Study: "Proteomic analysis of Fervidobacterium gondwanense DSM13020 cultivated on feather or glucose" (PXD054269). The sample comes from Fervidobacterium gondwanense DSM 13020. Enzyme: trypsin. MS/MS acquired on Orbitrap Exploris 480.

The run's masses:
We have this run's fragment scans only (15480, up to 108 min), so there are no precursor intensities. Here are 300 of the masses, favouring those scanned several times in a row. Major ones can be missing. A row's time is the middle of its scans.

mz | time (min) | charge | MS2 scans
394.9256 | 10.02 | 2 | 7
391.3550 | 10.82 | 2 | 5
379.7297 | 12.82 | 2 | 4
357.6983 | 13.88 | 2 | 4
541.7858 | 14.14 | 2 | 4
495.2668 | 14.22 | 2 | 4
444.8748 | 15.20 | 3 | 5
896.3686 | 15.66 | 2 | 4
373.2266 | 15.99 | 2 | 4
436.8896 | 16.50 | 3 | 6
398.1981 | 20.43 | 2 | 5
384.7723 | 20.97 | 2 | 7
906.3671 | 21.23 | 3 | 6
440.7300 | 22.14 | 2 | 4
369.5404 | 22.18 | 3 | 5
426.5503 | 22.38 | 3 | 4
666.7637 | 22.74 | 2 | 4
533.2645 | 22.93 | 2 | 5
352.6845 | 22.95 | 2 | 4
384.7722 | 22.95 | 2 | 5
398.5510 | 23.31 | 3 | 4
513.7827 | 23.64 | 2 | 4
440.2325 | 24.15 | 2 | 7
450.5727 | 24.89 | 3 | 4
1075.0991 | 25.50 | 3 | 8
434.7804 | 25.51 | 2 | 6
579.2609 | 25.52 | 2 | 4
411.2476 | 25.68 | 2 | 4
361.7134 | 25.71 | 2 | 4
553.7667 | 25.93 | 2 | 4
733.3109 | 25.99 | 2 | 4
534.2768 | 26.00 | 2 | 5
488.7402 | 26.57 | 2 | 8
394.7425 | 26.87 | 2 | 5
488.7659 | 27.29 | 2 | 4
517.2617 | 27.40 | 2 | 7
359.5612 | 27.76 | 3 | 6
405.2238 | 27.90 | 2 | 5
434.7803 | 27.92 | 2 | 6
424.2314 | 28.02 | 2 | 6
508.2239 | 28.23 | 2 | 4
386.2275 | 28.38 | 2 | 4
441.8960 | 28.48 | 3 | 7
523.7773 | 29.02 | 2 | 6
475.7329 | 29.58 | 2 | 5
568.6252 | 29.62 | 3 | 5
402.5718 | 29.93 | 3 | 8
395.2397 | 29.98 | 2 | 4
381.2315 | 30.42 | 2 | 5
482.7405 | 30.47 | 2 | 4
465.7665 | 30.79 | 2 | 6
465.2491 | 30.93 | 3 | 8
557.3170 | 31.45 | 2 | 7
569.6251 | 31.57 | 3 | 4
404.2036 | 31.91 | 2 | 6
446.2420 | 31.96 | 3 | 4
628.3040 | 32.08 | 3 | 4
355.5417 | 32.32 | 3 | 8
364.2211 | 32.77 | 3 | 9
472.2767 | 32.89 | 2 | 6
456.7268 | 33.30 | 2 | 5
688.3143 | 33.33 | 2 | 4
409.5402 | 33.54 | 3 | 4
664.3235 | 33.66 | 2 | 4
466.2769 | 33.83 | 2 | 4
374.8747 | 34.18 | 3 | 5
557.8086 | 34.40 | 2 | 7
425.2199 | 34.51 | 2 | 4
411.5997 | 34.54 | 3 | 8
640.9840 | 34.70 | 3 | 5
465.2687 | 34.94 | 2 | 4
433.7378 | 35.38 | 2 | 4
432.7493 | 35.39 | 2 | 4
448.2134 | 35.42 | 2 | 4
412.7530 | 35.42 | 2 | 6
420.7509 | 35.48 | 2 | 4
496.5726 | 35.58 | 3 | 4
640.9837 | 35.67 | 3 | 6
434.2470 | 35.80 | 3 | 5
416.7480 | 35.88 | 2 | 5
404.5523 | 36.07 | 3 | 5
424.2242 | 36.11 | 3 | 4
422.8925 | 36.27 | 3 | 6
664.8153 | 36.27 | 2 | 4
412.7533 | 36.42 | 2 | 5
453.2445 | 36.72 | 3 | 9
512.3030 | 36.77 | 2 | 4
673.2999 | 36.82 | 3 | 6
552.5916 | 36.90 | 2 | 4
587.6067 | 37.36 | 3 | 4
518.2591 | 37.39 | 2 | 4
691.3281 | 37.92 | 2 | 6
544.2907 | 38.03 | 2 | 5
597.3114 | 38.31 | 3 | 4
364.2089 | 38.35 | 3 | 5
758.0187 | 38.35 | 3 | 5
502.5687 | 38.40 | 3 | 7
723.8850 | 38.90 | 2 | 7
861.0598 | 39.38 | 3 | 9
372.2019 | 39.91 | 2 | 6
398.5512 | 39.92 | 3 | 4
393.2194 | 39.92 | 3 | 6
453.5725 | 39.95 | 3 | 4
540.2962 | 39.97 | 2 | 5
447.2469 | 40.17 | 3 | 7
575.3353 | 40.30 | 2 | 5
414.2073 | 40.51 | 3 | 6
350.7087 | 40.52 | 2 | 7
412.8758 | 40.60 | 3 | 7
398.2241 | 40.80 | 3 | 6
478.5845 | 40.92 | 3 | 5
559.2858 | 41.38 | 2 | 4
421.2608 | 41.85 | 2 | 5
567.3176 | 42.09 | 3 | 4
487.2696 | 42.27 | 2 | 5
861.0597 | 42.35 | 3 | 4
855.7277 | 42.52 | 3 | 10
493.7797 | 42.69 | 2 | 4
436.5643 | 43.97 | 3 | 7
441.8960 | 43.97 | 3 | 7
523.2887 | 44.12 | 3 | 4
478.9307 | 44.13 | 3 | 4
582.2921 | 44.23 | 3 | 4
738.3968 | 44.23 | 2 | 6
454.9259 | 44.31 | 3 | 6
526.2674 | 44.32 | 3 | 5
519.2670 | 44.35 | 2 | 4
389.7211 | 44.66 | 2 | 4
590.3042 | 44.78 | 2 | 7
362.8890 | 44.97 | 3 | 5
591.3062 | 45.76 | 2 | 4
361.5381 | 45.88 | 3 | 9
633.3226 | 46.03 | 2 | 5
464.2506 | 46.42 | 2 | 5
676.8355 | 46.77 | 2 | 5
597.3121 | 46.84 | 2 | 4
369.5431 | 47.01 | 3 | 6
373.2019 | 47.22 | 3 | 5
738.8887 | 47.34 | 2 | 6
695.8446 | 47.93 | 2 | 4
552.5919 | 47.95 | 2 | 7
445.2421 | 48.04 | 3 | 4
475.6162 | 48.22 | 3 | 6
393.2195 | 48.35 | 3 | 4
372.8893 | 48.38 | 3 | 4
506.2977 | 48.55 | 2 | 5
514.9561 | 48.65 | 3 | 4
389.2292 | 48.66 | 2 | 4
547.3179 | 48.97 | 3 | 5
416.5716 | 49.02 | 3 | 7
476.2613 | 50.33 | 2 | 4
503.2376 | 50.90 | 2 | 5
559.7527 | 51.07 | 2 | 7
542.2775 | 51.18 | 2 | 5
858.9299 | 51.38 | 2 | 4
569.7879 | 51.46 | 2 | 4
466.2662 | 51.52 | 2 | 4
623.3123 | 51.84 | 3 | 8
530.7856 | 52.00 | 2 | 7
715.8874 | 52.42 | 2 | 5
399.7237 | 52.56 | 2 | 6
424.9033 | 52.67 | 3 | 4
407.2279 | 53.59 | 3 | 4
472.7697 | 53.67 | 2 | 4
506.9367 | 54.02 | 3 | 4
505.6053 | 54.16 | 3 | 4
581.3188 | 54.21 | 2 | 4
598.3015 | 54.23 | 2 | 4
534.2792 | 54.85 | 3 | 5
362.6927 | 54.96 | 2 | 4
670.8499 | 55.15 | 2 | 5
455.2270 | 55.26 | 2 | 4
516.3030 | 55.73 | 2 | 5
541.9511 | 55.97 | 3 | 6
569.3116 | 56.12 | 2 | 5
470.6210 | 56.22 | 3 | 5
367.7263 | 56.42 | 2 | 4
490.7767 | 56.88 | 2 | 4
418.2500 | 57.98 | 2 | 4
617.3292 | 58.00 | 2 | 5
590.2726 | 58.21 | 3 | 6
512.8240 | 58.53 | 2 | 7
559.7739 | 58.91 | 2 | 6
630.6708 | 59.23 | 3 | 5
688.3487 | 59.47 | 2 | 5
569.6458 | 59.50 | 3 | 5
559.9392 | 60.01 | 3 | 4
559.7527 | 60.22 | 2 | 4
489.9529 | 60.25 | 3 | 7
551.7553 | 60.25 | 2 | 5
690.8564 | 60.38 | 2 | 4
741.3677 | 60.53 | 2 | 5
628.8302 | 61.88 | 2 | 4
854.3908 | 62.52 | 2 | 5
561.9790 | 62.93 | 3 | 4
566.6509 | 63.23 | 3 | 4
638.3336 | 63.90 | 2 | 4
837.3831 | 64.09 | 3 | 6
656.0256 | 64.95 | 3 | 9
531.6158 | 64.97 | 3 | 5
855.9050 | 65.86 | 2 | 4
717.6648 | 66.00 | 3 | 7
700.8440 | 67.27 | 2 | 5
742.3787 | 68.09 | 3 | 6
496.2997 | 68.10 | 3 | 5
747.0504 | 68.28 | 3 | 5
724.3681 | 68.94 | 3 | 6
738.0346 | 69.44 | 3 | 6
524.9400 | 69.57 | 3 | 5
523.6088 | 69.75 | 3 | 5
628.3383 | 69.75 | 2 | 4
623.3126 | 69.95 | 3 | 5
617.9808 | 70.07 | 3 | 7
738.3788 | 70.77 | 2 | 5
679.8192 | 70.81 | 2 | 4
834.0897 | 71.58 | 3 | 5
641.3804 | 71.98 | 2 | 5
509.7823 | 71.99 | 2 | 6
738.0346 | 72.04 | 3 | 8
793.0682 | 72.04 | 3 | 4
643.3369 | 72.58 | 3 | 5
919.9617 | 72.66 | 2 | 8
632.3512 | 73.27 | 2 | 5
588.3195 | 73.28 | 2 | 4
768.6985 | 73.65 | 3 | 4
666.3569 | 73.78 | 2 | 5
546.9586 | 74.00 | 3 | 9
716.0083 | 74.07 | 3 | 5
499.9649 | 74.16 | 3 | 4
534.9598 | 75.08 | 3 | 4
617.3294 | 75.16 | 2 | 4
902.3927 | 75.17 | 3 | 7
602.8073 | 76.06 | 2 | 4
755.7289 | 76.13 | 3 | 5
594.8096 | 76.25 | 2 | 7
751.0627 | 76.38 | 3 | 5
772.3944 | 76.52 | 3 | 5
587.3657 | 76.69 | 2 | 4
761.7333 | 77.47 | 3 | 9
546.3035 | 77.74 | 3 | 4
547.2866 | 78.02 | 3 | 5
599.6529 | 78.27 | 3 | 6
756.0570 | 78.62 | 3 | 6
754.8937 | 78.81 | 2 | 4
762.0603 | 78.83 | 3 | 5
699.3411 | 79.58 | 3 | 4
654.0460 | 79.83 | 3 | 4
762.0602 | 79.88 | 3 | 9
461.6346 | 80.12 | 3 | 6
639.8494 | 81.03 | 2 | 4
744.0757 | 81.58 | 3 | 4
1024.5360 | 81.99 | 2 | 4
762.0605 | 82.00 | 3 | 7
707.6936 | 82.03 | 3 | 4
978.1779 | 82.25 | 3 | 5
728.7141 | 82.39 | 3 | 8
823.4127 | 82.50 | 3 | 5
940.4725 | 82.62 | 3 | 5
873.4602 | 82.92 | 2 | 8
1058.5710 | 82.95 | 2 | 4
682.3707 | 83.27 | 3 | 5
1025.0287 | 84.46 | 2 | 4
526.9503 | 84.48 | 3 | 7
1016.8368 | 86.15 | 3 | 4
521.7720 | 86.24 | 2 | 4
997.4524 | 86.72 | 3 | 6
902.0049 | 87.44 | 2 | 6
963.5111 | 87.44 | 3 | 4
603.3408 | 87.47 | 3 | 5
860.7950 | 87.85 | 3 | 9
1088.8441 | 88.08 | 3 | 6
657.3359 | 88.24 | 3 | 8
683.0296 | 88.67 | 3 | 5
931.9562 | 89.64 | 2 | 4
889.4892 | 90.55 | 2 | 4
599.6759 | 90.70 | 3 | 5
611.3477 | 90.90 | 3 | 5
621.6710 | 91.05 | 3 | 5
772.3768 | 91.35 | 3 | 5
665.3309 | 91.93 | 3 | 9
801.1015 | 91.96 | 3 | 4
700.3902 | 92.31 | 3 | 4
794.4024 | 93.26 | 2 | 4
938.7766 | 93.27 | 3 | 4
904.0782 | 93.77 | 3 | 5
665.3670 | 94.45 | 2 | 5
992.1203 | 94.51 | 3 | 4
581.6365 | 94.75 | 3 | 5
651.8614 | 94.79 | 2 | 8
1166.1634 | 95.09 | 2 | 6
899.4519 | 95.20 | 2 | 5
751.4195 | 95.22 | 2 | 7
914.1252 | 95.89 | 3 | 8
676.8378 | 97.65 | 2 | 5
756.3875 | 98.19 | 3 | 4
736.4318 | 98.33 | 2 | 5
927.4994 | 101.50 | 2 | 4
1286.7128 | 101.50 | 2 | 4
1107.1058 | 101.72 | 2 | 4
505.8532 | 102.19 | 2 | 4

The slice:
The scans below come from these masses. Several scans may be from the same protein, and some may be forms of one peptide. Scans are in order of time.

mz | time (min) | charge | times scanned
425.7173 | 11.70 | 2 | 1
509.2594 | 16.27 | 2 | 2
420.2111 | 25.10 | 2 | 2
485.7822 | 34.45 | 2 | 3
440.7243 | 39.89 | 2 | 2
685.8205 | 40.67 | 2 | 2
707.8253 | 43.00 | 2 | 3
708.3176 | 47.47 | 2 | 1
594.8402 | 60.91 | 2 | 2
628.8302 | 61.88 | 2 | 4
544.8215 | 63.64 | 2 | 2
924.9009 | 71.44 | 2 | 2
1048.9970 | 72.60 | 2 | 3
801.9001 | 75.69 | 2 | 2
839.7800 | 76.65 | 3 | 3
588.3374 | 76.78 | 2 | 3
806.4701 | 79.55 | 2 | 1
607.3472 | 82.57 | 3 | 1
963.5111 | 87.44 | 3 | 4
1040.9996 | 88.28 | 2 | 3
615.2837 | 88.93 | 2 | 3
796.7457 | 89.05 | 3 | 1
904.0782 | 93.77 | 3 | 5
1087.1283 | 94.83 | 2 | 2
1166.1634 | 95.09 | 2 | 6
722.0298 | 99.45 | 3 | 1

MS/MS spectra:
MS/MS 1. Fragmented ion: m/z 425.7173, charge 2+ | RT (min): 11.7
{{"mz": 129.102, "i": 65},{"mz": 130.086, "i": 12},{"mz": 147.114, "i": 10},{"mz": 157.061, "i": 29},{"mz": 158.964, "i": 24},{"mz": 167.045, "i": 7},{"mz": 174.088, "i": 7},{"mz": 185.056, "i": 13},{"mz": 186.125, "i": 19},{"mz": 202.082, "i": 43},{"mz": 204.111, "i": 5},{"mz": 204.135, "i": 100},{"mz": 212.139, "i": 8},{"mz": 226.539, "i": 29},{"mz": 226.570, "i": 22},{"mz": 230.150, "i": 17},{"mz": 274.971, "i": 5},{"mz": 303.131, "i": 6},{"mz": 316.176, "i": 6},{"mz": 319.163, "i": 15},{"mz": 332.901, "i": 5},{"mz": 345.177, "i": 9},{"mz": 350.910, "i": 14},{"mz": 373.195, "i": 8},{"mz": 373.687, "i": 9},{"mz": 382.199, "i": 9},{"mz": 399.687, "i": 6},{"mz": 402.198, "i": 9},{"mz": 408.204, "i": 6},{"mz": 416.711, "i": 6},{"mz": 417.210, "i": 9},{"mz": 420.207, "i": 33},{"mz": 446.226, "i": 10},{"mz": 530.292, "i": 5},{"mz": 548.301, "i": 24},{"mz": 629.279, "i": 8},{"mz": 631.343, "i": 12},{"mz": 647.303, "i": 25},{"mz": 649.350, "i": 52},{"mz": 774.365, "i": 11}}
Fragment assignments: {"147.114": "y(1) +K", "204.135": "y(2) +G", "319.163": "y(3) +D", "420.207": "y(4) +T", "548.301": "y(5) +K", "649.350": "y(6) +T", "382.199": "y(7)^2 +N", "202.082": "b(2) +SN", "303.131": "b(3) +T", "647.303": "b(6) +KTD", "129.102": "y(1)-H2O", "130.086": "y(1)-NH3", "186.125": "y(2)-H2O", "402.198": "y(4)-H2O", "530.292": "y(5)-H2O", "631.343": "y(6)-H2O", "316.176": "y(6)-H2O^2", "373.195": "y(7)-H2O^2", "373.687": "y(7)-NH3^2", "185.056": "b(2)-NH3", "629.279": "b(6)-H2O", "174.088": "a(2)", "416.711": "prec-H2O^2", "417.210": "prec-NH3^2", "212.139": "int(TK-H2O)", "230.150": "int(TK)", "345.177": "int(KTD)", "446.226": "int(TKTD)"}
Rank 1: SNTKTDGK (0.99)
Source protein: Uncharacterized protein (SAMN02745226_00382, A0A1M7S047)

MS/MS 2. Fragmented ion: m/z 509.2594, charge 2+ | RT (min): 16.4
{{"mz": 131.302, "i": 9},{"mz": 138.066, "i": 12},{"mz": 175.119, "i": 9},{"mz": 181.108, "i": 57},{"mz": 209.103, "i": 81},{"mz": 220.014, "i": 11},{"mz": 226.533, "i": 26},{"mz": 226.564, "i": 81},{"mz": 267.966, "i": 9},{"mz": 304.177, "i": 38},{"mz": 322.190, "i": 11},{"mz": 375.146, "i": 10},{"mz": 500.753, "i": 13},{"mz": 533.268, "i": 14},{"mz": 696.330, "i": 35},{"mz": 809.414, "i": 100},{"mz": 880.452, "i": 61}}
Fragment assignments: {"175.119": "y(1) +R", "533.268": "y(5)", "696.330": "y(6) +Y", "809.414": "y(7) +L", "880.452": "y(8) +A", "209.103": "b(2) +HA", "322.190": "b(3) +L", "304.177": "b(3)-H2O", "181.108": "a(2)"}
Rank 1: HALYGEATR (0.99)
Source protein: L-aspartate aminotransferase apoenzyme (SAMN02745226_00814, A0A1M7SE38)

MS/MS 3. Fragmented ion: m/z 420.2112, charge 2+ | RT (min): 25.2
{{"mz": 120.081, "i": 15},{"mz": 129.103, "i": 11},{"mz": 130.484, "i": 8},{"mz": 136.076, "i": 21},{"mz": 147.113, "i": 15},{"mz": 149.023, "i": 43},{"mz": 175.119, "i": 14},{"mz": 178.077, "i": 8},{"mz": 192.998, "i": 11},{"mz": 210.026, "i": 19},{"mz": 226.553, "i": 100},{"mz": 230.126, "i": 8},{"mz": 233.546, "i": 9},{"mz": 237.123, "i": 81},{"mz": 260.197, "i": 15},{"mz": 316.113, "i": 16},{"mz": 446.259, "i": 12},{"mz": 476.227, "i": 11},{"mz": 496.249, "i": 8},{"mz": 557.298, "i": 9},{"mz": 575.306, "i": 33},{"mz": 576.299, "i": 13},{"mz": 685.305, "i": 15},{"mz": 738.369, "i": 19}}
Fragment assignments: none
Rank 1: unidentified

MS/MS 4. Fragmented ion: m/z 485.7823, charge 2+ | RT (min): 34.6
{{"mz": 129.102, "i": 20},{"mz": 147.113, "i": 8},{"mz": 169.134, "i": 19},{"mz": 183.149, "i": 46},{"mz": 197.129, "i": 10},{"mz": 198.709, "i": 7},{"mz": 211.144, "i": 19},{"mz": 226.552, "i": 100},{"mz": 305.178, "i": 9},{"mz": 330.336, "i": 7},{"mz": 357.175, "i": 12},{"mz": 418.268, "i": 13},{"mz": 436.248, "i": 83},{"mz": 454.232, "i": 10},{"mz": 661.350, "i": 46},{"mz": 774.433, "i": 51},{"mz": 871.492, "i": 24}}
Fragment assignments: {"147.113": "y(1) +K", "305.178": "y(3) +SA", "418.268": "y(4) +L", "661.350": "y(6) +NE", "774.433": "y(7) +L", "871.492": "y(8) +P", "436.248": "y(8)^2", "197.129": "b(2) +VP", "129.102": "y(1)-H2O", "169.134": "a(2)", "183.149": "int(PL-CO)", "211.144": "int(PL)", "357.175": "int(LNE)", "454.232": "int(PLNE)"}
Rank 1: VPLNELSAK (0.99)
Source protein: Uncharacterized protein (SAMN02745226_00382, A0A1M7S047)

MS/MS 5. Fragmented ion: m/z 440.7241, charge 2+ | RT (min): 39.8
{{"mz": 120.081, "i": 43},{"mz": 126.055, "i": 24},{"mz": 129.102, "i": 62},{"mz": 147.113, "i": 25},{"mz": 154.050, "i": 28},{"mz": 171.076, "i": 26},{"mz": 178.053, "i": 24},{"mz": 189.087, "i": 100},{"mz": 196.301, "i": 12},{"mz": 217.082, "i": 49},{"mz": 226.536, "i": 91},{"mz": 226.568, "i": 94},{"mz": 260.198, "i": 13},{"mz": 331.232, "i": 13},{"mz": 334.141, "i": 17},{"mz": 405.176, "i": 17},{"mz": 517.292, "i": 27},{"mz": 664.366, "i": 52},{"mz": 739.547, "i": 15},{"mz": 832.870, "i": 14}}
Fragment assignments: {"147.113": "y(1) +K", "260.198": "y(2) +L", "331.232": "y(3) +A", "517.292": "y(5) +AD", "664.366": "y(6) +F", "217.082": "b(2) +SE", "129.102": "y(1)-H2O", "189.087": "a(2)", "334.141": "int(FAD)", "405.176": "int(FADA)", "120.081": "imm. F"}
Rank 1: SEFADALK (0.99)
Source protein: Uncharacterized protein (SAMN02745226_00382, A0A1M7S047)

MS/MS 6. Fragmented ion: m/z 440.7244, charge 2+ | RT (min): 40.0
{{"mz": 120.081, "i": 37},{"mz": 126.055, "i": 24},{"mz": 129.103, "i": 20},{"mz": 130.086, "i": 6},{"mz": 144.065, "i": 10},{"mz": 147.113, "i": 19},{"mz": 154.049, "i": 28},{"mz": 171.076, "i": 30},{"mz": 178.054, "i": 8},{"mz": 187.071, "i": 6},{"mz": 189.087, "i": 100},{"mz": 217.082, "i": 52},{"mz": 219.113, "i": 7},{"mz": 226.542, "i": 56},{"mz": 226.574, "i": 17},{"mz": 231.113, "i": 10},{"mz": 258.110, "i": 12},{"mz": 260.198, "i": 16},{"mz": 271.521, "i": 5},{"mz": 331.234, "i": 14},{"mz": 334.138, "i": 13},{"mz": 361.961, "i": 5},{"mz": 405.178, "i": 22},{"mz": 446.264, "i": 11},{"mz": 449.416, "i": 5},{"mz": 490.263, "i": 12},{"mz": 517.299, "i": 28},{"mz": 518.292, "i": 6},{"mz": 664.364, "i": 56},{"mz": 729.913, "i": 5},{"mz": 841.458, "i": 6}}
The same precursor as scan 5 and at about the same time. The peaks in common include scan 5's b(2), y(1), y(2), y(3), y(5) and y(6).
Fragment assignments: {"147.113": "y(1) +K", "260.198": "y(2) +L", "331.234": "y(3) +A", "446.264": "y(4) +D", "517.299": "y(5) +A", "664.364": "y(6) +F", "217.082": "b(2) +SE", "129.103": "y(1)-H2O", "130.086": "y(1)-NH3", "189.087": "a(2)", "187.071": "int(AD)", "219.113": "int(FA)", "258.110": "int(ADA)", "334.138": "int(FAD)", "405.178": "int(FADA)", "120.081": "imm. F"}
Rank 1: SEFADALK (0.99)
Source protein: Uncharacterized protein (SAMN02745226_00382, A0A1M7S047)

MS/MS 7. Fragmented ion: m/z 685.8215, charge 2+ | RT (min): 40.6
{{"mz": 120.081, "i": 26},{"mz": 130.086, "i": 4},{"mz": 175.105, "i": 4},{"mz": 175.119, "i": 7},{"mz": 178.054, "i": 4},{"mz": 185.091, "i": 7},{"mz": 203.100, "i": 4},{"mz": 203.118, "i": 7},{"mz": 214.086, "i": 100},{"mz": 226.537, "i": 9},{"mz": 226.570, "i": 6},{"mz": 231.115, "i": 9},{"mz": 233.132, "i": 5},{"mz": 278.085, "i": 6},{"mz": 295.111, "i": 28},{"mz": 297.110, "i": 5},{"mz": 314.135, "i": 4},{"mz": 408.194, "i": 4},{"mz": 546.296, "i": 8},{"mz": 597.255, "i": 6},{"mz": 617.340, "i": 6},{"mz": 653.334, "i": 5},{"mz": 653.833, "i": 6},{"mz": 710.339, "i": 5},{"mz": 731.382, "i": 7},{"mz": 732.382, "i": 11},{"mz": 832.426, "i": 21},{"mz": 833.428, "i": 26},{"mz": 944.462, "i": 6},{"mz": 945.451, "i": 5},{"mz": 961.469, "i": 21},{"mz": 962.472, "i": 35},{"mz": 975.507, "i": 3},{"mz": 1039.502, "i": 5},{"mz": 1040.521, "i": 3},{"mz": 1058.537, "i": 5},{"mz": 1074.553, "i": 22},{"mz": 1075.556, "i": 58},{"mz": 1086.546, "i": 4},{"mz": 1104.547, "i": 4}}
Fragment assignments: {"597.255": "y(5)", "710.339": "y(6) +I", "1039.502": "y(9) +TDL", "203.100": "b(2) +TT", "130.086": "y(1)-NH3", "1104.547": "y(10)-CH4SO", "185.091": "b(2)-H2O", "314.135": "b(3)-H2O", "175.105": "a(2)"}
Rank 1: TTETDLIDSTM(ox)K (0.90)
Source protein: Uncharacterized protein (SAMN02745226_00382, A0A1M7S047)
Probably mixed in: FM(ox)IETNAGNTVR/2 at m/z 684.83, with y(1) 175.119, b(2) 295.111, b(3) 408.194, y(5) 546.296, y(6) 617.340, y(7) 731.382, y(8) 832.426, y(9) 961.469, y(10) 1074.553

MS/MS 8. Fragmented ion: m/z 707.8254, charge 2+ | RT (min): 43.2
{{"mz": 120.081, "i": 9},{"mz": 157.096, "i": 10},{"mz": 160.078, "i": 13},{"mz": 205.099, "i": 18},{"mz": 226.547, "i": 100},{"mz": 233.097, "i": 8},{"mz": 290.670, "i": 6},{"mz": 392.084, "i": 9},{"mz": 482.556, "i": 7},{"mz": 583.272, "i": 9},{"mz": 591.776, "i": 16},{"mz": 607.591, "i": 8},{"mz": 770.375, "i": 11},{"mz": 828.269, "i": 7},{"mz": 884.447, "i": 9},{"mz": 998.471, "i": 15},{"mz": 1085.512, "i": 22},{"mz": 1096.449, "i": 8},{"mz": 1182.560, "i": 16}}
Fragment assignments: {"770.375": "y(7)", "998.471": "y(9) +NN", "1085.512": "y(10) +S", "1182.560": "y(11) +P", "591.776": "y(11)^2", "233.097": "b(2) +MT", "583.272": "y(11)-NH3^2", "205.099": "a(2)", "120.081": "imm. F"}
Rank 1: MTPSNNGFNASFK (0.90)
Source protein: Uncharacterized protein (SAMN02745226_00382, A0A1M7S047)

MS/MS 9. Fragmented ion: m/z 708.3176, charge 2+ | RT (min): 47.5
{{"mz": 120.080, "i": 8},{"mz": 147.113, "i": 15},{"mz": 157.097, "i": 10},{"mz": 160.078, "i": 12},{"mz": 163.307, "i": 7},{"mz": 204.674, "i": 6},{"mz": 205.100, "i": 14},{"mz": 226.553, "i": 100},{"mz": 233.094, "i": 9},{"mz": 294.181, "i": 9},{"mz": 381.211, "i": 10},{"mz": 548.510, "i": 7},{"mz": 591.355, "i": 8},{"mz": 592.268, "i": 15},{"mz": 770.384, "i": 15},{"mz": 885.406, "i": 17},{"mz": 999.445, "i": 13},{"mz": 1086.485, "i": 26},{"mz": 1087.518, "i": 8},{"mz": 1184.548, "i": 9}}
Relative to scan 8, the neutral mass is about 0.98 Da heavier. Recurring here: that scan's b(2) and y(7). Shifted by that mass, divided by the ion's charge: scan 8's y(9) to 999.445, y(10) to 1086.485, y(11)^2 to 592.268.
Fragment assignments: {"147.113": "y(1) +K", "294.181": "y(2) +F", "381.211": "y(3) +S", "770.384": "y(7)", "885.406": "y(8) +N(deam)", "999.445": "y(9) +N", "1086.485": "y(10) +S", "592.268": "y(11)^2 +P", "233.094": "b(2) +MT", "205.100": "a(2)", "120.080": "imm. F"}
Rank 1: MTPSNN(deam)GFNASFK (0.98)
Source protein: Uncharacterized protein (SAMN02745226_00382, A0A1M7S047)

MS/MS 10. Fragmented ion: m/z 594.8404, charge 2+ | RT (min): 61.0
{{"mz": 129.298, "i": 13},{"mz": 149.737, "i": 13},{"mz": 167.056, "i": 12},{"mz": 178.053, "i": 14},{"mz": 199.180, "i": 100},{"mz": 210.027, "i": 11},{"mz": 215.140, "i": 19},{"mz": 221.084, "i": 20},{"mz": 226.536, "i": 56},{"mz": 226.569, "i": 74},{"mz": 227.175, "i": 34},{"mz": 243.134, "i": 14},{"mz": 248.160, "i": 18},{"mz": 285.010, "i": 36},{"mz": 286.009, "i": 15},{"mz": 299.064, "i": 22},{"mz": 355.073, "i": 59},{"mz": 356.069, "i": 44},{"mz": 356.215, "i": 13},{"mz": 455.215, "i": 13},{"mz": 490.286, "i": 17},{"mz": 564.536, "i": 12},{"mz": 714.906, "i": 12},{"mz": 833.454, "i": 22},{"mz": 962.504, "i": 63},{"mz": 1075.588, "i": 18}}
Fragment assignments: {"248.160": "y(2) +TK", "490.286": "y(4) +EL", "833.454": "y(7) +ETL", "962.504": "y(8) +E", "1075.588": "y(9) +L", "227.175": "b(2) +IL", "356.215": "b(3) +E", "199.180": "a(2)"}
Rank 1: ILEETLELTK (0.99)
Source protein: L-aspartate aminotransferase apoenzyme (SAMN02745226_00814, A0A1M7SE38)

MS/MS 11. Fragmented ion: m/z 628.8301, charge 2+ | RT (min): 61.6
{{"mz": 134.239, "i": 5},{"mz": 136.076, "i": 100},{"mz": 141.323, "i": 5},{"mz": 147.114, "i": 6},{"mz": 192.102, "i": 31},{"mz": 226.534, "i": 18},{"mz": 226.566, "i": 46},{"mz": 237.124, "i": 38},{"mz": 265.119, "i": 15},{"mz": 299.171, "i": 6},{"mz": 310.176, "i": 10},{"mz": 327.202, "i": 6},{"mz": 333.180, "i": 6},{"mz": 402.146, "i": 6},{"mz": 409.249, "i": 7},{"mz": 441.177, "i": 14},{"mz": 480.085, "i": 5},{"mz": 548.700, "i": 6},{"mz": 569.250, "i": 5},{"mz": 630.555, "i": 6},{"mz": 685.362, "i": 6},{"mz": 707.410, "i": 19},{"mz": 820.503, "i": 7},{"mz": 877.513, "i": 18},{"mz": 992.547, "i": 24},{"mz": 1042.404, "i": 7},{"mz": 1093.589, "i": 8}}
Fragment assignments: {"147.114": "y(1) +K", "310.176": "y(2) +Y", "409.249": "y(3) +V", "707.410": "y(6) +ANL", "820.503": "y(7) +I", "877.513": "y(8) +G", "992.547": "y(9) +D", "1093.589": "y(10) +T", "265.119": "b(2) +YT", "237.124": "a(2)", "299.171": "int(IAN)", "327.202": "int(NLV)", "136.076": "imm. Y"}
Rank 1: YTDGIANLVYK (0.99)
Source protein: Uncharacterized protein (SAMN02745226_00382, A0A1M7S047)

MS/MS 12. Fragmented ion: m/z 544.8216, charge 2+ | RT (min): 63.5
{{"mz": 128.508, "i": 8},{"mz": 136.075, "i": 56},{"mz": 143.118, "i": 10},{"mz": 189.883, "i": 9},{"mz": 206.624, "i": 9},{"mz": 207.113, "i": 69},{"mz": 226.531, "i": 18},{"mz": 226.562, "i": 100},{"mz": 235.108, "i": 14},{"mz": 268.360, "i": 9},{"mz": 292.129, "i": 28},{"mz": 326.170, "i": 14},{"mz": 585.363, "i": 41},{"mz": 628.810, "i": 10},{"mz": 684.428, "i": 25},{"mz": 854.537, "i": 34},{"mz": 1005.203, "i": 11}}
Fragment assignments: {"585.363": "y(5)", "684.428": "y(6) +V", "854.537": "y(8) +GI", "235.108": "b(2) +AY", "292.129": "b(3) +G", "207.113": "a(2)", "326.170": "int(PVE)", "136.075": "imm. Y"}
Rank 1: AYGIVPVEIK (0.90)
Source protein: L-aspartate aminotransferase apoenzyme (SAMN02745226_00814, A0A1M7SE38)

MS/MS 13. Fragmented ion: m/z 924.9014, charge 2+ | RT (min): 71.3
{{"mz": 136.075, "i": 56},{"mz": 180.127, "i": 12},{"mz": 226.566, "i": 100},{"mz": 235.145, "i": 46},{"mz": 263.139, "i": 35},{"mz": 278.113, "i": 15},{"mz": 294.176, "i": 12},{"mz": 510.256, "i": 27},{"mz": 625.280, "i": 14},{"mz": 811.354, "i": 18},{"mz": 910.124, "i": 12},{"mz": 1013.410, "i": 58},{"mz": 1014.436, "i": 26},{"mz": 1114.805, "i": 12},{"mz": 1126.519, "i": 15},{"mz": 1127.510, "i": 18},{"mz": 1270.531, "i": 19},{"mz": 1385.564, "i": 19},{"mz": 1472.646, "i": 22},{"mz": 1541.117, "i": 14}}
Fragment assignments: {"294.176": "y(2) +FK", "510.256": "y(4) +SE", "625.280": "y(5) +D", "811.354": "y(6) +W", "1013.410": "y(8) +SD", "1126.519": "y(9) +I", "1385.564": "y(12) +DGS", "1472.646": "y(13) +S", "263.139": "b(2) +VY", "235.145": "a(2)", "278.113": "int(YN)", "136.075": "imm. Y"}
Rank 1: VYNSDGSISDWDSEFK (0.99)
Source protein: Uncharacterized protein (SAMN02745226_00382, A0A1M7S047)

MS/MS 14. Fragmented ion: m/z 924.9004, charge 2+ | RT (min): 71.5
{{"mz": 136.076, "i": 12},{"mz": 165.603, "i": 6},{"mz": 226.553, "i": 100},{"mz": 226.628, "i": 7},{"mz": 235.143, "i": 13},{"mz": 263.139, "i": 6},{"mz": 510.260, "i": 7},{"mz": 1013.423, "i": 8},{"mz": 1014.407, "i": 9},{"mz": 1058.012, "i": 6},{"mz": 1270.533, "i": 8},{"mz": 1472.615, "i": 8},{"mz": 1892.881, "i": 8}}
Same precursor as scan 13 and at about the same time. Recurring here: that scan's b(2), y(4), y(8) and y(13).
Fragment assignments: {"510.260": "y(4)", "1013.423": "y(8)", "1472.615": "y(13)", "263.139": "b(2) +VY", "235.143": "a(2)", "136.076": "imm. Y"}
Rank 1: VYNSDGSISDWDSEFK (0.90)
Source protein: Uncharacterized protein (SAMN02745226_00382, A0A1M7S047)

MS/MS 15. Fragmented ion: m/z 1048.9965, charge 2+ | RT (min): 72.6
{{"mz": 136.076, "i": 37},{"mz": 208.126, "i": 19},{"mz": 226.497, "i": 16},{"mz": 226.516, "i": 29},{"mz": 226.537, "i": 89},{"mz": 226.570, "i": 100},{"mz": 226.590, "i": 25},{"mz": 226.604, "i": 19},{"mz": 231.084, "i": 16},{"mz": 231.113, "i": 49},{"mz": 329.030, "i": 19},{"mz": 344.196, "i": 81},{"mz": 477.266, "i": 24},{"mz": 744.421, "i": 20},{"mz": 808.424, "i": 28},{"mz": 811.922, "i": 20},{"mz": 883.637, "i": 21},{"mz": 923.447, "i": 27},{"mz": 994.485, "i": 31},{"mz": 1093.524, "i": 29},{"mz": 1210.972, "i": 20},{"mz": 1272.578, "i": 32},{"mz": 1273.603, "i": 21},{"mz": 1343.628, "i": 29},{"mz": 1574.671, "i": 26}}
Fragment assignments: {"477.266": "y(5)", "808.424": "y(8) +AM(ox)L", "923.447": "y(9) +D", "994.485": "y(10) +A", "1272.578": "y(12) +DY", "1343.628": "y(13) +A", "744.421": "y(8)-CH4SO", "231.113": "b(2)-H2O", "344.196": "b(3)-H2O", "136.076": "imm. Y"}
Rank 1: FTLYTQADYADAM(ox)LSATAK (0.90)
Source protein: Uncharacterized protein (SAMN02745226_00382, A0A1M7S047)

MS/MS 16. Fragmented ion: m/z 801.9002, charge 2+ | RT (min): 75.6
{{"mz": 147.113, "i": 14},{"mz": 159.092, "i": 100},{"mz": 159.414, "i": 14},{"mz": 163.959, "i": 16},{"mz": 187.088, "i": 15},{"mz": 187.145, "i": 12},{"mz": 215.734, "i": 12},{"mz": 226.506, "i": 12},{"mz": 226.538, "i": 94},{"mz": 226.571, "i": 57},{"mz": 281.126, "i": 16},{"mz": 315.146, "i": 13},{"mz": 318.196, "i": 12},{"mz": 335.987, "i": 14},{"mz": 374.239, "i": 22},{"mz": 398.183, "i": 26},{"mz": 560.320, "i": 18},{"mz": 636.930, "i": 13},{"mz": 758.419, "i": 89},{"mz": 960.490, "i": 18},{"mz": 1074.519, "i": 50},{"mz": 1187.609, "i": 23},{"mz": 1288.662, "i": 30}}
Fragment assignments: {"147.113": "y(1) +K", "374.239": "y(3) +NL", "560.320": "y(4) +W", "758.419": "y(6) +PT", "960.490": "y(8) +SD", "1074.519": "y(9) +N", "1187.609": "y(10) +I", "1288.662": "y(11) +T", "315.146": "b(3) +AGW", "398.183": "b(4)-H2O", "159.092": "imm. W"}
Rank 1: AGWTINSDPTWNLK (0.99)
Source protein: Uncharacterized protein (SAMN02745226_00382, A0A1M7S047)

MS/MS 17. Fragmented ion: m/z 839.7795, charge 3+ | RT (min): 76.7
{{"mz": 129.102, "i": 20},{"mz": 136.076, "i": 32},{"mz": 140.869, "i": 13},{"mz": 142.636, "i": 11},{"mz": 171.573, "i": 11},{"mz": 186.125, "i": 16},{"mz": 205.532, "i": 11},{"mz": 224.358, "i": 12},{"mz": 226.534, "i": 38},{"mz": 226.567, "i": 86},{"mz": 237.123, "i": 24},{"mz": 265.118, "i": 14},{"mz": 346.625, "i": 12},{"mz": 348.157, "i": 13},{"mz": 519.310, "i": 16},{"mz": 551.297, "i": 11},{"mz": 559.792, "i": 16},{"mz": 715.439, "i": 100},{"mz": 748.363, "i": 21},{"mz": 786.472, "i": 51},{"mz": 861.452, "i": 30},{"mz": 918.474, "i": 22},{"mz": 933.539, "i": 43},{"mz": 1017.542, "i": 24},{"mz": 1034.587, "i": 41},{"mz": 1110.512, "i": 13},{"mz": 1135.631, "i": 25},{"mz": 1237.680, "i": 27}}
Fragment assignments: {"519.310": "y(5)", "715.439": "y(7) +PV", "786.472": "y(8) +A", "933.539": "y(9) +F", "1034.587": "y(10) +T", "1135.631": "y(11) +T", "748.363": "b(7)", "861.452": "b(8) +L", "918.474": "b(9) +G", "1017.542": "b(10) +V", "559.792": "b(11)^2 +T", "129.102": "y(1)-H2O", "186.125": "int(GK)", "237.123": "int(TY-CO)", "265.118": "int(TY)", "136.076": "imm. Y"}
Rank 1: TDGKFAQLGVTYTTTFAPVTVTAK (0.90)
Source protein: Uncharacterized protein (SAMN02745226_00382, A0A1M7S047)

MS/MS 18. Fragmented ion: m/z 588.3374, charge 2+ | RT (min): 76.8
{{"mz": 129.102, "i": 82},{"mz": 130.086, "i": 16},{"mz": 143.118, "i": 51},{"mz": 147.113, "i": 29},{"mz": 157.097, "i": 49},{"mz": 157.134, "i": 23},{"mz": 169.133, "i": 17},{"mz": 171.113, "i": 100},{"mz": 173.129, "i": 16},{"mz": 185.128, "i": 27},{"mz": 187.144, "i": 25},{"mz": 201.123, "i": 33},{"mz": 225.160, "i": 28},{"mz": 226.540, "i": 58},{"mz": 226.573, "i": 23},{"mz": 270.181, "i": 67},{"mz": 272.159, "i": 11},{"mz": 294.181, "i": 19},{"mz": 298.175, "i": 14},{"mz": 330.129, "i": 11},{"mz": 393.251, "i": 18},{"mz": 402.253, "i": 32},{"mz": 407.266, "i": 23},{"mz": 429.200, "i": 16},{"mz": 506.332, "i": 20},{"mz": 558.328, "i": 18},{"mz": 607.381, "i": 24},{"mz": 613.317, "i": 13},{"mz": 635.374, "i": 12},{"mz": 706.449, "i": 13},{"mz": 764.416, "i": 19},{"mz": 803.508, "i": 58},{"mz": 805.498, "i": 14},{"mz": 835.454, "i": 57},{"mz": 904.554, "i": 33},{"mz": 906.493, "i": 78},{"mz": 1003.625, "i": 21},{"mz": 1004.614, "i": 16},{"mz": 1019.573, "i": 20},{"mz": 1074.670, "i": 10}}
Fragment assignments: {"147.113": "y(1) +K", "294.181": "y(2) +F", "407.266": "y(3) +L", "506.332": "y(4) +V", "635.374": "y(5) +E", "764.416": "y(6) +E", "835.454": "y(7) +A", "906.493": "y(8) +A", "1019.573": "y(9) +L", "157.097": "b(2) +GV", "270.181": "b(3) +L", "130.086": "y(1)-NH3", "129.102": "a(2)", "157.134": "int(LA-CO)", "185.128": "int(LA)", "330.129": "int(AEE)", "429.200": "int(AEEV)"}
Rank 1: GVLAAEEVLFK (0.99)
Source protein: L-aspartate aminotransferase apoenzyme (SAMN02745226_00814, A0A1M7SE38)
Probably mixed in: VAVTPVTLFVK/2 at m/z 587.37, with b(2) 171.113, y(3) 393.251, y(5) 607.381, y(6) 706.449, y(8) 904.554

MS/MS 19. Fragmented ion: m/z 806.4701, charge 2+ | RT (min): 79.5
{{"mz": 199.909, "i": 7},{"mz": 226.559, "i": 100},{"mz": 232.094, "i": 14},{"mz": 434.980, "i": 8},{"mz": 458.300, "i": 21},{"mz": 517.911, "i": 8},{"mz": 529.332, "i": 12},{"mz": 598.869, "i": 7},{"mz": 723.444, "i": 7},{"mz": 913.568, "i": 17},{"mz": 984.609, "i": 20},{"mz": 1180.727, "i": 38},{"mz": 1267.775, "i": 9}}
Fragment assignments: {"458.300": "y(4)", "529.332": "y(5) +A", "913.568": "y(9)", "984.609": "y(10) +A", "1180.727": "y(12) +PV", "1267.775": "y(13) +S", "232.094": "b(3) +SGS"}
Rank 1: SGSLSPVAGLTLAPTLK (0.90)
Source protein: Uncharacterized protein (SAMN02745226_00382, A0A1M7S047)

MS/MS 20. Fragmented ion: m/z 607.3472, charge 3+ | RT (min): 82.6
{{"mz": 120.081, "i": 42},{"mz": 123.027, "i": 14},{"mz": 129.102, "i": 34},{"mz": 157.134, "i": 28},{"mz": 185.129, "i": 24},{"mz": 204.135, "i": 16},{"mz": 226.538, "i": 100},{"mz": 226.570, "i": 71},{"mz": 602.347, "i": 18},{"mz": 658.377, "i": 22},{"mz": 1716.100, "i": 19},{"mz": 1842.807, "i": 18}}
Fragment assignments: {"204.135": "y(2) +GK", "185.129": "b(2) +IA", "129.102": "y(1)-H2O", "157.134": "a(2)", "120.081": "imm. F"}
Rank 1: IAAIPEPFVTM(ox)TLSKGK picked at isotope +1 (0.35)
Source protein: NitT/TauT family transport system substrate-binding protein (SAMN02745226_00755, A0A1M7SCV3), if the peptide is right

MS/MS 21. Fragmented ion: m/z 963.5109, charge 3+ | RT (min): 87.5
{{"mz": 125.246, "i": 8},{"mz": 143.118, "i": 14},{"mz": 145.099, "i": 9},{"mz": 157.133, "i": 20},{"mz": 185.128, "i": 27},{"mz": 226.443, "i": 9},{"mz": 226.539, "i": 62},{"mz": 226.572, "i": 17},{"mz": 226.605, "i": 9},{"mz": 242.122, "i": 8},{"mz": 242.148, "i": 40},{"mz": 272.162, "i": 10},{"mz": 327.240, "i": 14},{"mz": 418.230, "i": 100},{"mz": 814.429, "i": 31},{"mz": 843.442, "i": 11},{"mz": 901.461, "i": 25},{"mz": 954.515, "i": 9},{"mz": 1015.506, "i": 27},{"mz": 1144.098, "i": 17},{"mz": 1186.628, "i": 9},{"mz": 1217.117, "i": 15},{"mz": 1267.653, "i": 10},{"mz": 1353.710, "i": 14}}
Fragment assignments: {"418.230": "y(4)", "814.429": "y(8)", "901.461": "y(9) +S", "1015.506": "y(10) +N", "1217.117": "y(23)^2", "1267.653": "y(24)^2 +T", "185.128": "b(2) +AL", "242.148": "b(3) +G", "157.133": "a(2)", "272.162": "int(GLT)"}
Rank 1: ALGLTFFSERPGNVLTAVNSPEGIPSSK (0.90)
Source protein: L-aspartate aminotransferase apoenzyme (SAMN02745226_00814, A0A1M7SE38)

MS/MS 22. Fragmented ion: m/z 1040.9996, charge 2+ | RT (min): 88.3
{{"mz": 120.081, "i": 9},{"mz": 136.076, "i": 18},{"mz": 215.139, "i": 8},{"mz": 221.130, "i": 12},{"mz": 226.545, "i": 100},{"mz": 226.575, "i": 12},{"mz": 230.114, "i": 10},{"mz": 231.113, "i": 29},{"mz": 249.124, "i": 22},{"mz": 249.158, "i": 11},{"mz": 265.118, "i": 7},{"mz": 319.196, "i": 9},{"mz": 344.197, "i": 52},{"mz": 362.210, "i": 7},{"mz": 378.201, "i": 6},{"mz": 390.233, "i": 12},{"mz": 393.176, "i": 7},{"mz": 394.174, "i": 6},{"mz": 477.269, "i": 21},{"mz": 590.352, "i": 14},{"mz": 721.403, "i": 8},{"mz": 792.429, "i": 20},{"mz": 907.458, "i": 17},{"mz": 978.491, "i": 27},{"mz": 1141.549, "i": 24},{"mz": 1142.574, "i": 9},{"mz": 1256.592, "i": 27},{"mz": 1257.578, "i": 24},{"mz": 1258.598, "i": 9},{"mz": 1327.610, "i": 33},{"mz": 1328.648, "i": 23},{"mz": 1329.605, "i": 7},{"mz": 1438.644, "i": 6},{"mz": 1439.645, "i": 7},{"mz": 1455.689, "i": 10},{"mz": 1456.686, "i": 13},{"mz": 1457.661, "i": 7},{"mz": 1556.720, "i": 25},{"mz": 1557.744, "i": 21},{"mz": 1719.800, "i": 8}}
Against scan 15, this peptide measures about 15.99 Da lighter. Recurring here: that scan's y(5). Shifted by that mass: scan 15's y(8) to 792.429, y(9) to 907.458, y(10) to 978.491, y(12) to 1256.592, y(13) to 1327.610.
Fragment assignments: {"319.196": "y(3) +TAK", "390.233": "y(4) +A", "477.269": "y(5) +S", "590.352": "y(6) +L", "721.403": "y(7) +M", "792.429": "y(8) +A", "907.458": "y(9) +D", "978.491": "y(10) +A", "1141.549": "y(11) +Y", "1256.592": "y(12) +D", "1327.610": "y(13) +A", "1455.689": "y(14) +Q", "1556.720": "y(15) +T", "1719.800": "y(16) +Y", "249.124": "b(2) +FT", "362.210": "b(3) +L", "1438.644": "y(14)-NH3", "231.113": "b(2)-H2O", "344.197": "b(3)-H2O", "221.130": "a(2)", "215.139": "int(TL)", "230.114": "int(TQ)", "265.118": "int(YT)", "378.201": "int(TLY)", "393.176": "int(YTQ)", "120.081": "imm. F", "136.076": "imm. Y", "1439.645": "y(14)-NH3 isotope", "1456.686": "y(14) isotope"}
Rank 1: FTLYTQADYADAMLSATAK (0.99)
Source protein: Uncharacterized protein (SAMN02745226_00382, A0A1M7S047)

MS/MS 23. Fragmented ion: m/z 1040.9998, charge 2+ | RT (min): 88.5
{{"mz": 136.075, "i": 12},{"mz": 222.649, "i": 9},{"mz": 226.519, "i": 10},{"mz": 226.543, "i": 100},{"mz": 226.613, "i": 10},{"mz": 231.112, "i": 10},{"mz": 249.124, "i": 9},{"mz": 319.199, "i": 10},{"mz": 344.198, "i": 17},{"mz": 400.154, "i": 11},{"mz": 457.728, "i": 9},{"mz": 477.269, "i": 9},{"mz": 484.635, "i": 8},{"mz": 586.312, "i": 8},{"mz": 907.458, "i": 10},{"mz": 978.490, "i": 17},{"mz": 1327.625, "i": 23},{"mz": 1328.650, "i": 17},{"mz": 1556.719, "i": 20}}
The same precursor as scan 22 and at about the same time. Shared peaks include scan 22's b(2), y(3), y(5), y(9), y(10), y(13) and y(15).
Fragment assignments: {"319.199": "y(3) +TAK", "477.269": "y(5) +SA", "907.458": "y(9)", "978.490": "y(10) +A", "1327.625": "y(13) +ADY", "1556.719": "y(15) +TQ", "249.124": "b(2) +FT", "231.112": "b(2)-H2O", "344.198": "b(3)-H2O", "136.075": "imm. Y"}
Rank 1: FTLYTQADYADAMLSATAK (0.90)
Source protein: Uncharacterized protein (SAMN02745226_00382, A0A1M7S047)

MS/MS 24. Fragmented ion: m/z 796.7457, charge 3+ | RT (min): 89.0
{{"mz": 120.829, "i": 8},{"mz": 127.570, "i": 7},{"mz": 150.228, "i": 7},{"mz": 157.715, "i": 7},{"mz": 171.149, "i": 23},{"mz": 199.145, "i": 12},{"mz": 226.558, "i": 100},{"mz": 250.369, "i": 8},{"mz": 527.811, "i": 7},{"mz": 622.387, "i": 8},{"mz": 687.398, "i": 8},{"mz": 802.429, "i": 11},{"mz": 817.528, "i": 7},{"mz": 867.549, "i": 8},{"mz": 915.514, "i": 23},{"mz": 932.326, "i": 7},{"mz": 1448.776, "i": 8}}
Fragment assignments: {"687.398": "y(6)", "802.429": "y(7) +D", "915.514": "y(8) +I", "199.145": "b(2) +VV", "171.149": "a(2)"}
Rank 1: VVFTTYSETSTGTVIDLENIAK (0.60)
Source protein: L-aspartate aminotransferase apoenzyme (SAMN02745226_00814, A0A1M7SE38), if the peptide is right

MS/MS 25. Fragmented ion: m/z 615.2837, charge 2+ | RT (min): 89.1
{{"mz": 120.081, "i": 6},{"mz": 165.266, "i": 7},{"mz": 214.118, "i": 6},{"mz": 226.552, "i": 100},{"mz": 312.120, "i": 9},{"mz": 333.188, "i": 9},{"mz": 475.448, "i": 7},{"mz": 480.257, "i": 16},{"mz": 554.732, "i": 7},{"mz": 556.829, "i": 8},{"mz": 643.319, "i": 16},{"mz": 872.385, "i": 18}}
Fragment assignments: {"333.188": "y(3) +TGR", "480.257": "y(4) +F", "643.319": "y(5) +Y", "872.385": "y(7) +ND", "120.081": "imm. F"}
Rank 1: (pyro)-QFVNDYFTGR (0.90)
Source protein: Uncharacterized protein (SAMN02745226_00382, A0A1M7S047)

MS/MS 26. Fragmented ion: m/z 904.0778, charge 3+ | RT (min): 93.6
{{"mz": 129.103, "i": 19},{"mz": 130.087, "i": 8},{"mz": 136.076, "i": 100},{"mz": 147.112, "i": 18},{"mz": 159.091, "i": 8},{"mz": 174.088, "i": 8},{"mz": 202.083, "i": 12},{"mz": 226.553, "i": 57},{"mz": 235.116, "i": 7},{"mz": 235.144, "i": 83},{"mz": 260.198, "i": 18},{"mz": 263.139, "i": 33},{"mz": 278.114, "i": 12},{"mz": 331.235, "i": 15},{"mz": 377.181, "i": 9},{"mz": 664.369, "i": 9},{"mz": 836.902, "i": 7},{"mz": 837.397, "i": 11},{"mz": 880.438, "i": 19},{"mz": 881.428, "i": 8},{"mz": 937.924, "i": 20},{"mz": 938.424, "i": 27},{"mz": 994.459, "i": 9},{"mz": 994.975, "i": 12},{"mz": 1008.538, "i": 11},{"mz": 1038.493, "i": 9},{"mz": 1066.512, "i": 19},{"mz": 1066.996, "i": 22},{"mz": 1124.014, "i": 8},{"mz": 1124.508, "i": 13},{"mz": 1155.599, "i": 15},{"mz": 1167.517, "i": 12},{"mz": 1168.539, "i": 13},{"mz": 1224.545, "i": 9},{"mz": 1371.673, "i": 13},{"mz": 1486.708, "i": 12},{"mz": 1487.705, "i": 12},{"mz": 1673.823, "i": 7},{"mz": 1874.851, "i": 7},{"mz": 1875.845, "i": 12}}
Relative to scan 13, the neutral mass is about 861.42 Da heavier. Shared peaks include scan 13's b(2). Shifted by that mass: that scan's y(2) to 1155.599 (y(10) here), y(4) to 1371.673 (y(12) here), y(5) to 1486.708 (y(13) here), y(8) to 1874.851 (y(16) here).
Fragment assignments: {"147.112": "y(1) +K", "260.198": "y(2) +L", "331.235": "y(3) +A", "664.369": "y(6) +FAD", "880.438": "y(8) +SE", "1008.538": "y(9) +K", "1155.599": "y(10) +F", "1371.673": "y(12) +SE", "1486.708": "y(13) +D", "836.902": "y(14)^2 +W", "1874.851": "y(16) +SD", "937.924": "y(16)^2", "994.459": "y(17)^2 +I", "1066.512": "y(19)^2 +GS", "1124.014": "y(20)^2 +D", "1167.517": "y(21)^2 +S", "1224.545": "y(22)^2 +N", "263.139": "b(2) +VY", "377.181": "b(3) +N", "129.103": "y(1)-H2O", "130.087": "y(1)-NH3", "235.144": "a(2)", "174.088": "int(NS-CO)", "202.083": "int(NS)", "278.114": "int(YN)", "136.076": "imm. Y", "159.091": "imm. W", "837.397": "y(14)^2 isotope", "938.424": "y(16)^2 isotope", "1124.508": "y(20)^2 isotope", "1487.705": "y(13) isotope", "1875.845": "y(16) isotope"}
Rank 1: VYNSDGSISDWDSEFKSEFADALK (0.99)
Source protein: Uncharacterized protein (SAMN02745226_00382, A0A1M7S047)

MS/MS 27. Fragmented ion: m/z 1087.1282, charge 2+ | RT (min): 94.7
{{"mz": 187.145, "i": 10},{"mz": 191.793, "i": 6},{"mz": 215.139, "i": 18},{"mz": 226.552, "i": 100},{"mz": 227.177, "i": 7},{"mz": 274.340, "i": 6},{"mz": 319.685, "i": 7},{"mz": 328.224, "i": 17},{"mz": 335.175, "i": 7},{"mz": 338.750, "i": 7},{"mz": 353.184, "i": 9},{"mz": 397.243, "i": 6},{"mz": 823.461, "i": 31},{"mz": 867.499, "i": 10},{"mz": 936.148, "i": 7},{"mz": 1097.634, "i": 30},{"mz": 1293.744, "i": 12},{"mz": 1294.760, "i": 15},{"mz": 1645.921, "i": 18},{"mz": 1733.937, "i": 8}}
Fragment assignments: {"1293.744": "y(12)", "1645.921": "y(16)", "823.461": "y(16)^2", "215.139": "b(2) +TL", "328.224": "b(3) +L", "187.145": "a(2)", "227.177": "int(LL)", "353.184": "int(PGPT)"}
Rank 1: TLLLSPGPTPVPQEILLEGAK (0.90)
Source protein: L-aspartate aminotransferase apoenzyme (SAMN02745226_00814, A0A1M7SE38)

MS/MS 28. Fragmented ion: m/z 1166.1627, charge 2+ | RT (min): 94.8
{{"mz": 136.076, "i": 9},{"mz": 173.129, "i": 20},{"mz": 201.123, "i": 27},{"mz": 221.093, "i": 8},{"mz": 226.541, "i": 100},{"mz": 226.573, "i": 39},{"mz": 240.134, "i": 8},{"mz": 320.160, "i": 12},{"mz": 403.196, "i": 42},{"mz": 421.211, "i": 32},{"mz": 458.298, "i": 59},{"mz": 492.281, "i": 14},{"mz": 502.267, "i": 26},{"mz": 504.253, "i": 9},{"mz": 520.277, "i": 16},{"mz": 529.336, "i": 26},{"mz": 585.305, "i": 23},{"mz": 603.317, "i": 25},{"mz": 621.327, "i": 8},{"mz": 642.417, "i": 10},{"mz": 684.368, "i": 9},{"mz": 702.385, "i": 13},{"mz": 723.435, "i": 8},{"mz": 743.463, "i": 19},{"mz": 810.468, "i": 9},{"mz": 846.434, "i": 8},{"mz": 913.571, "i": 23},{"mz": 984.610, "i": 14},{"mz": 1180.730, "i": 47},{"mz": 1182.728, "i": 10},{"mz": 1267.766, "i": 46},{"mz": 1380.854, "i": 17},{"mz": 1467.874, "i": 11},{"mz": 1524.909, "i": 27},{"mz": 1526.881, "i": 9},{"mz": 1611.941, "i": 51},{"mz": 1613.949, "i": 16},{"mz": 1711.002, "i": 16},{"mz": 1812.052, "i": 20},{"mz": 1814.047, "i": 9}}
Compared with scan 19, the neutral mass is about 719.39 Da heavier. Recurring here: scan 19's y(4), y(5), y(9), y(10), y(12) and y(13).
Fragment assignments: {"458.298": "y(4)", "529.336": "y(5) +A", "642.417": "y(6) +L", "743.463": "y(7) +T", "913.571": "y(9) +GL", "984.610": "y(10) +A", "1180.730": "y(12) +PV", "1267.766": "y(13) +S", "1380.854": "y(14) +L", "1467.874": "y(15) +S", "1524.909": "y(16) +G", "1611.941": "y(17) +S", "1711.002": "y(18) +V", "1812.052": "y(19) +T", "201.123": "b(2) +TV", "421.211": "b(4) +YG", "520.277": "b(5) +V", "621.327": "b(6) +T", "403.196": "b(4)-H2O", "502.267": "b(5)-H2O", "603.317": "b(6)-H2O", "702.385": "b(7)-H2O", "846.434": "b(9)-H2O", "173.129": "a(2)", "492.281": "a(5)", "221.093": "int(YG)", "320.160": "int(VYG)", "136.076": "imm. Y"}
Rank 1: TVYGVTVSGSLSPVAGLTLAPTLK (0.99)
Source protein: Uncharacterized protein (SAMN02745226_00382, A0A1M7S047)

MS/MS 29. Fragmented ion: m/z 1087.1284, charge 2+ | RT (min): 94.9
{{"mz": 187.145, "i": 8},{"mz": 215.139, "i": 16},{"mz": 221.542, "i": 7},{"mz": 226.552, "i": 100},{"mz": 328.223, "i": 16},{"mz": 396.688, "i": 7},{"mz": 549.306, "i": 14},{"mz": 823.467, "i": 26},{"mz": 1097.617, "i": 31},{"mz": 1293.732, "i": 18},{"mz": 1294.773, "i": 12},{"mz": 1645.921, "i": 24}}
Same precursor as scan 27 and at about the same time. Shared peaks include that scan's b(2), b(3), y(12), y(16) and y(16)^2.
Fragment assignments: {"1097.617": "y(10)", "549.306": "y(10)^2", "1293.732": "y(12) +PV", "1645.921": "y(16)", "823.467": "y(16)^2", "215.139": "b(2) +TL", "328.223": "b(3) +L", "187.145": "a(2)"}
Rank 1: TLLLSPGPTPVPQEILLEGAK (0.90)
Source protein: L-aspartate aminotransferase apoenzyme (SAMN02745226_00814, A0A1M7SE38)

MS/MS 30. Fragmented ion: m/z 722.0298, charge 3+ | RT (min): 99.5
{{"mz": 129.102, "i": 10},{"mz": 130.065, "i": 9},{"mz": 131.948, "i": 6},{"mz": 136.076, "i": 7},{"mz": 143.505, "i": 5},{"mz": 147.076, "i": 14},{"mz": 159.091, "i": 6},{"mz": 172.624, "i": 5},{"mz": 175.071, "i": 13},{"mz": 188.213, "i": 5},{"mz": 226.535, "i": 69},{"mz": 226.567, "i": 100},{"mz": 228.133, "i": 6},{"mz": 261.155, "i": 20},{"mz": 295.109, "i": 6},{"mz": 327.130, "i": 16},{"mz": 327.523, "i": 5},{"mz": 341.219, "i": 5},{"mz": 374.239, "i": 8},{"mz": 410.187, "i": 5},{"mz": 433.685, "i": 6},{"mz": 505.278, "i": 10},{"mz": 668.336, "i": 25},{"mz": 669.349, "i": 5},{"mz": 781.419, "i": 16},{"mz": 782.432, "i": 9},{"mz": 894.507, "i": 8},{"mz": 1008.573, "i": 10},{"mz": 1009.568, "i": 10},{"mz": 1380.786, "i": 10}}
Fragment assignments: {"261.155": "y(2) +NK", "374.239": "y(3) +L", "505.278": "y(4) +M", "668.336": "y(5) +Y", "781.419": "y(6) +I", "894.507": "y(7) +L", "175.071": "b(2) +SS", "129.102": "y(1)-H2O", "147.076": "a(2)", "327.130": "int(PDN)", "341.219": "int(NLI)", "136.076": "imm. Y", "159.091": "imm. W"}
Rank 1: SSPDNPWTTAVNLIYMLNK (0.90)
Source protein: L-aspartate aminotransferase apoenzyme (SAMN02745226_00814, A0A1M7SE38)

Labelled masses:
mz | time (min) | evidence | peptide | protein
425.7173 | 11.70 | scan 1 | SNTKTDGK | Uncharacterized protein (A0A1M7S047)
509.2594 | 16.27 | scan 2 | HALYGEATR | L-aspartate aminotransferase apoenzyme (A0A1M7SE38)
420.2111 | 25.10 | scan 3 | unknown | -
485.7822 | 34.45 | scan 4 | VPLNELSAK | Uncharacterized protein (A0A1M7S047)
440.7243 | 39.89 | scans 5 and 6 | SEFADALK | Uncharacterized protein (A0A1M7S047)
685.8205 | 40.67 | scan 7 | TTETDLIDSTM(ox)K | Uncharacterized protein (A0A1M7S047)
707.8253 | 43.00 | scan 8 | MTPSNNGFNASFK | Uncharacterized protein (A0A1M7S047)
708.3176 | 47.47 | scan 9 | MTPSNN(deam)GFNASFK | Uncharacterized protein (A0A1M7S047)
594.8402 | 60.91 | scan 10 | ILEETLELTK | L-aspartate aminotransferase apoenzyme (A0A1M7SE38)
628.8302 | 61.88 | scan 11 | YTDGIANLVYK | Uncharacterized protein (A0A1M7S047)
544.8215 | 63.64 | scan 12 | AYGIVPVEIK | L-aspartate aminotransferase apoenzyme (A0A1M7SE38)
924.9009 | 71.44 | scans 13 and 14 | VYNSDGSISDWDSEFK | Uncharacterized protein (A0A1M7S047)
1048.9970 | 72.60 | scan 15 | FTLYTQADYADAM(ox)LSATAK | Uncharacterized protein (A0A1M7S047)
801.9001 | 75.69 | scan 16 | AGWTINSDPTWNLK | Uncharacterized protein (A0A1M7S047)
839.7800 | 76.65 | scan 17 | TDGKFAQLGVTYTTTFAPVTVTAK | Uncharacterized protein (A0A1M7S047)
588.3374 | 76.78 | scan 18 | GVLAAEEVLFK | L-aspartate aminotransferase apoenzyme (A0A1M7SE38)
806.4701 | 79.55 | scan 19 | SGSLSPVAGLTLAPTLK | Uncharacterized protein (A0A1M7S047)
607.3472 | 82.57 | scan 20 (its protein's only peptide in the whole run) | IAAIPEPFVTM(ox)TLSKGK picked at isotope +1 (only a guess) | NitT/TauT family transport system substrate-binding protein (A0A1M7SCV3), if the peptide is right (rests on one peptide)
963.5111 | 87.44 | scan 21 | ALGLTFFSERPGNVLTAVNSPEGIPSSK | L-aspartate aminotransferase apoenzyme (A0A1M7SE38)
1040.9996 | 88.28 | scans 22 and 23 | FTLYTQADYADAMLSATAK | Uncharacterized protein (A0A1M7S047)
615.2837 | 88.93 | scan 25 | (pyro)-QFVNDYFTGR | Uncharacterized protein (A0A1M7S047)
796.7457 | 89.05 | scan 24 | VVFTTYSETSTGTVIDLENIAK (uncertain) | L-aspartate aminotransferase apoenzyme (A0A1M7SE38), if the peptide is right
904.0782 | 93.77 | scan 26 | VYNSDGSISDWDSEFKSEFADALK | Uncharacterized protein (A0A1M7S047)
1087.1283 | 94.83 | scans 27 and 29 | TLLLSPGPTPVPQEILLEGAK | L-aspartate aminotransferase apoenzyme (A0A1M7SE38)
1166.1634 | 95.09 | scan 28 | TVYGVTVSGSLSPVAGLTLAPTLK | Uncharacterized protein (A0A1M7S047)
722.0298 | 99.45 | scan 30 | SSPDNPWTTAVNLIYMLNK | L-aspartate aminotransferase apoenzyme (A0A1M7SE38)

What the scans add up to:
- Scans 1, 4, 5, 6, 7, 8, 9, 11, 13, 14, 15, 16, 17, 19, 22, 23, 25, 26 and 28: 14 peptides of Uncharacterized protein (SAMN02745226_00382, A0A1M7S047). These scans cover residues 107-140, 231-293, 309-317, 329-359, 395-407 and 429-442 of its 449 residues.
- Scans 2, 10, 12, 18, 21, 27, 29 and 30: 7 peptides of L-aspartate aminotransferase apoenzyme (SAMN02745226_00814, A0A1M7SE38). These scans cover residues 5-25, 38-47, 99-108, 230-248, 265-273, 278-305 and 366-376 of its 380 residues. Scan 24 may belong here too.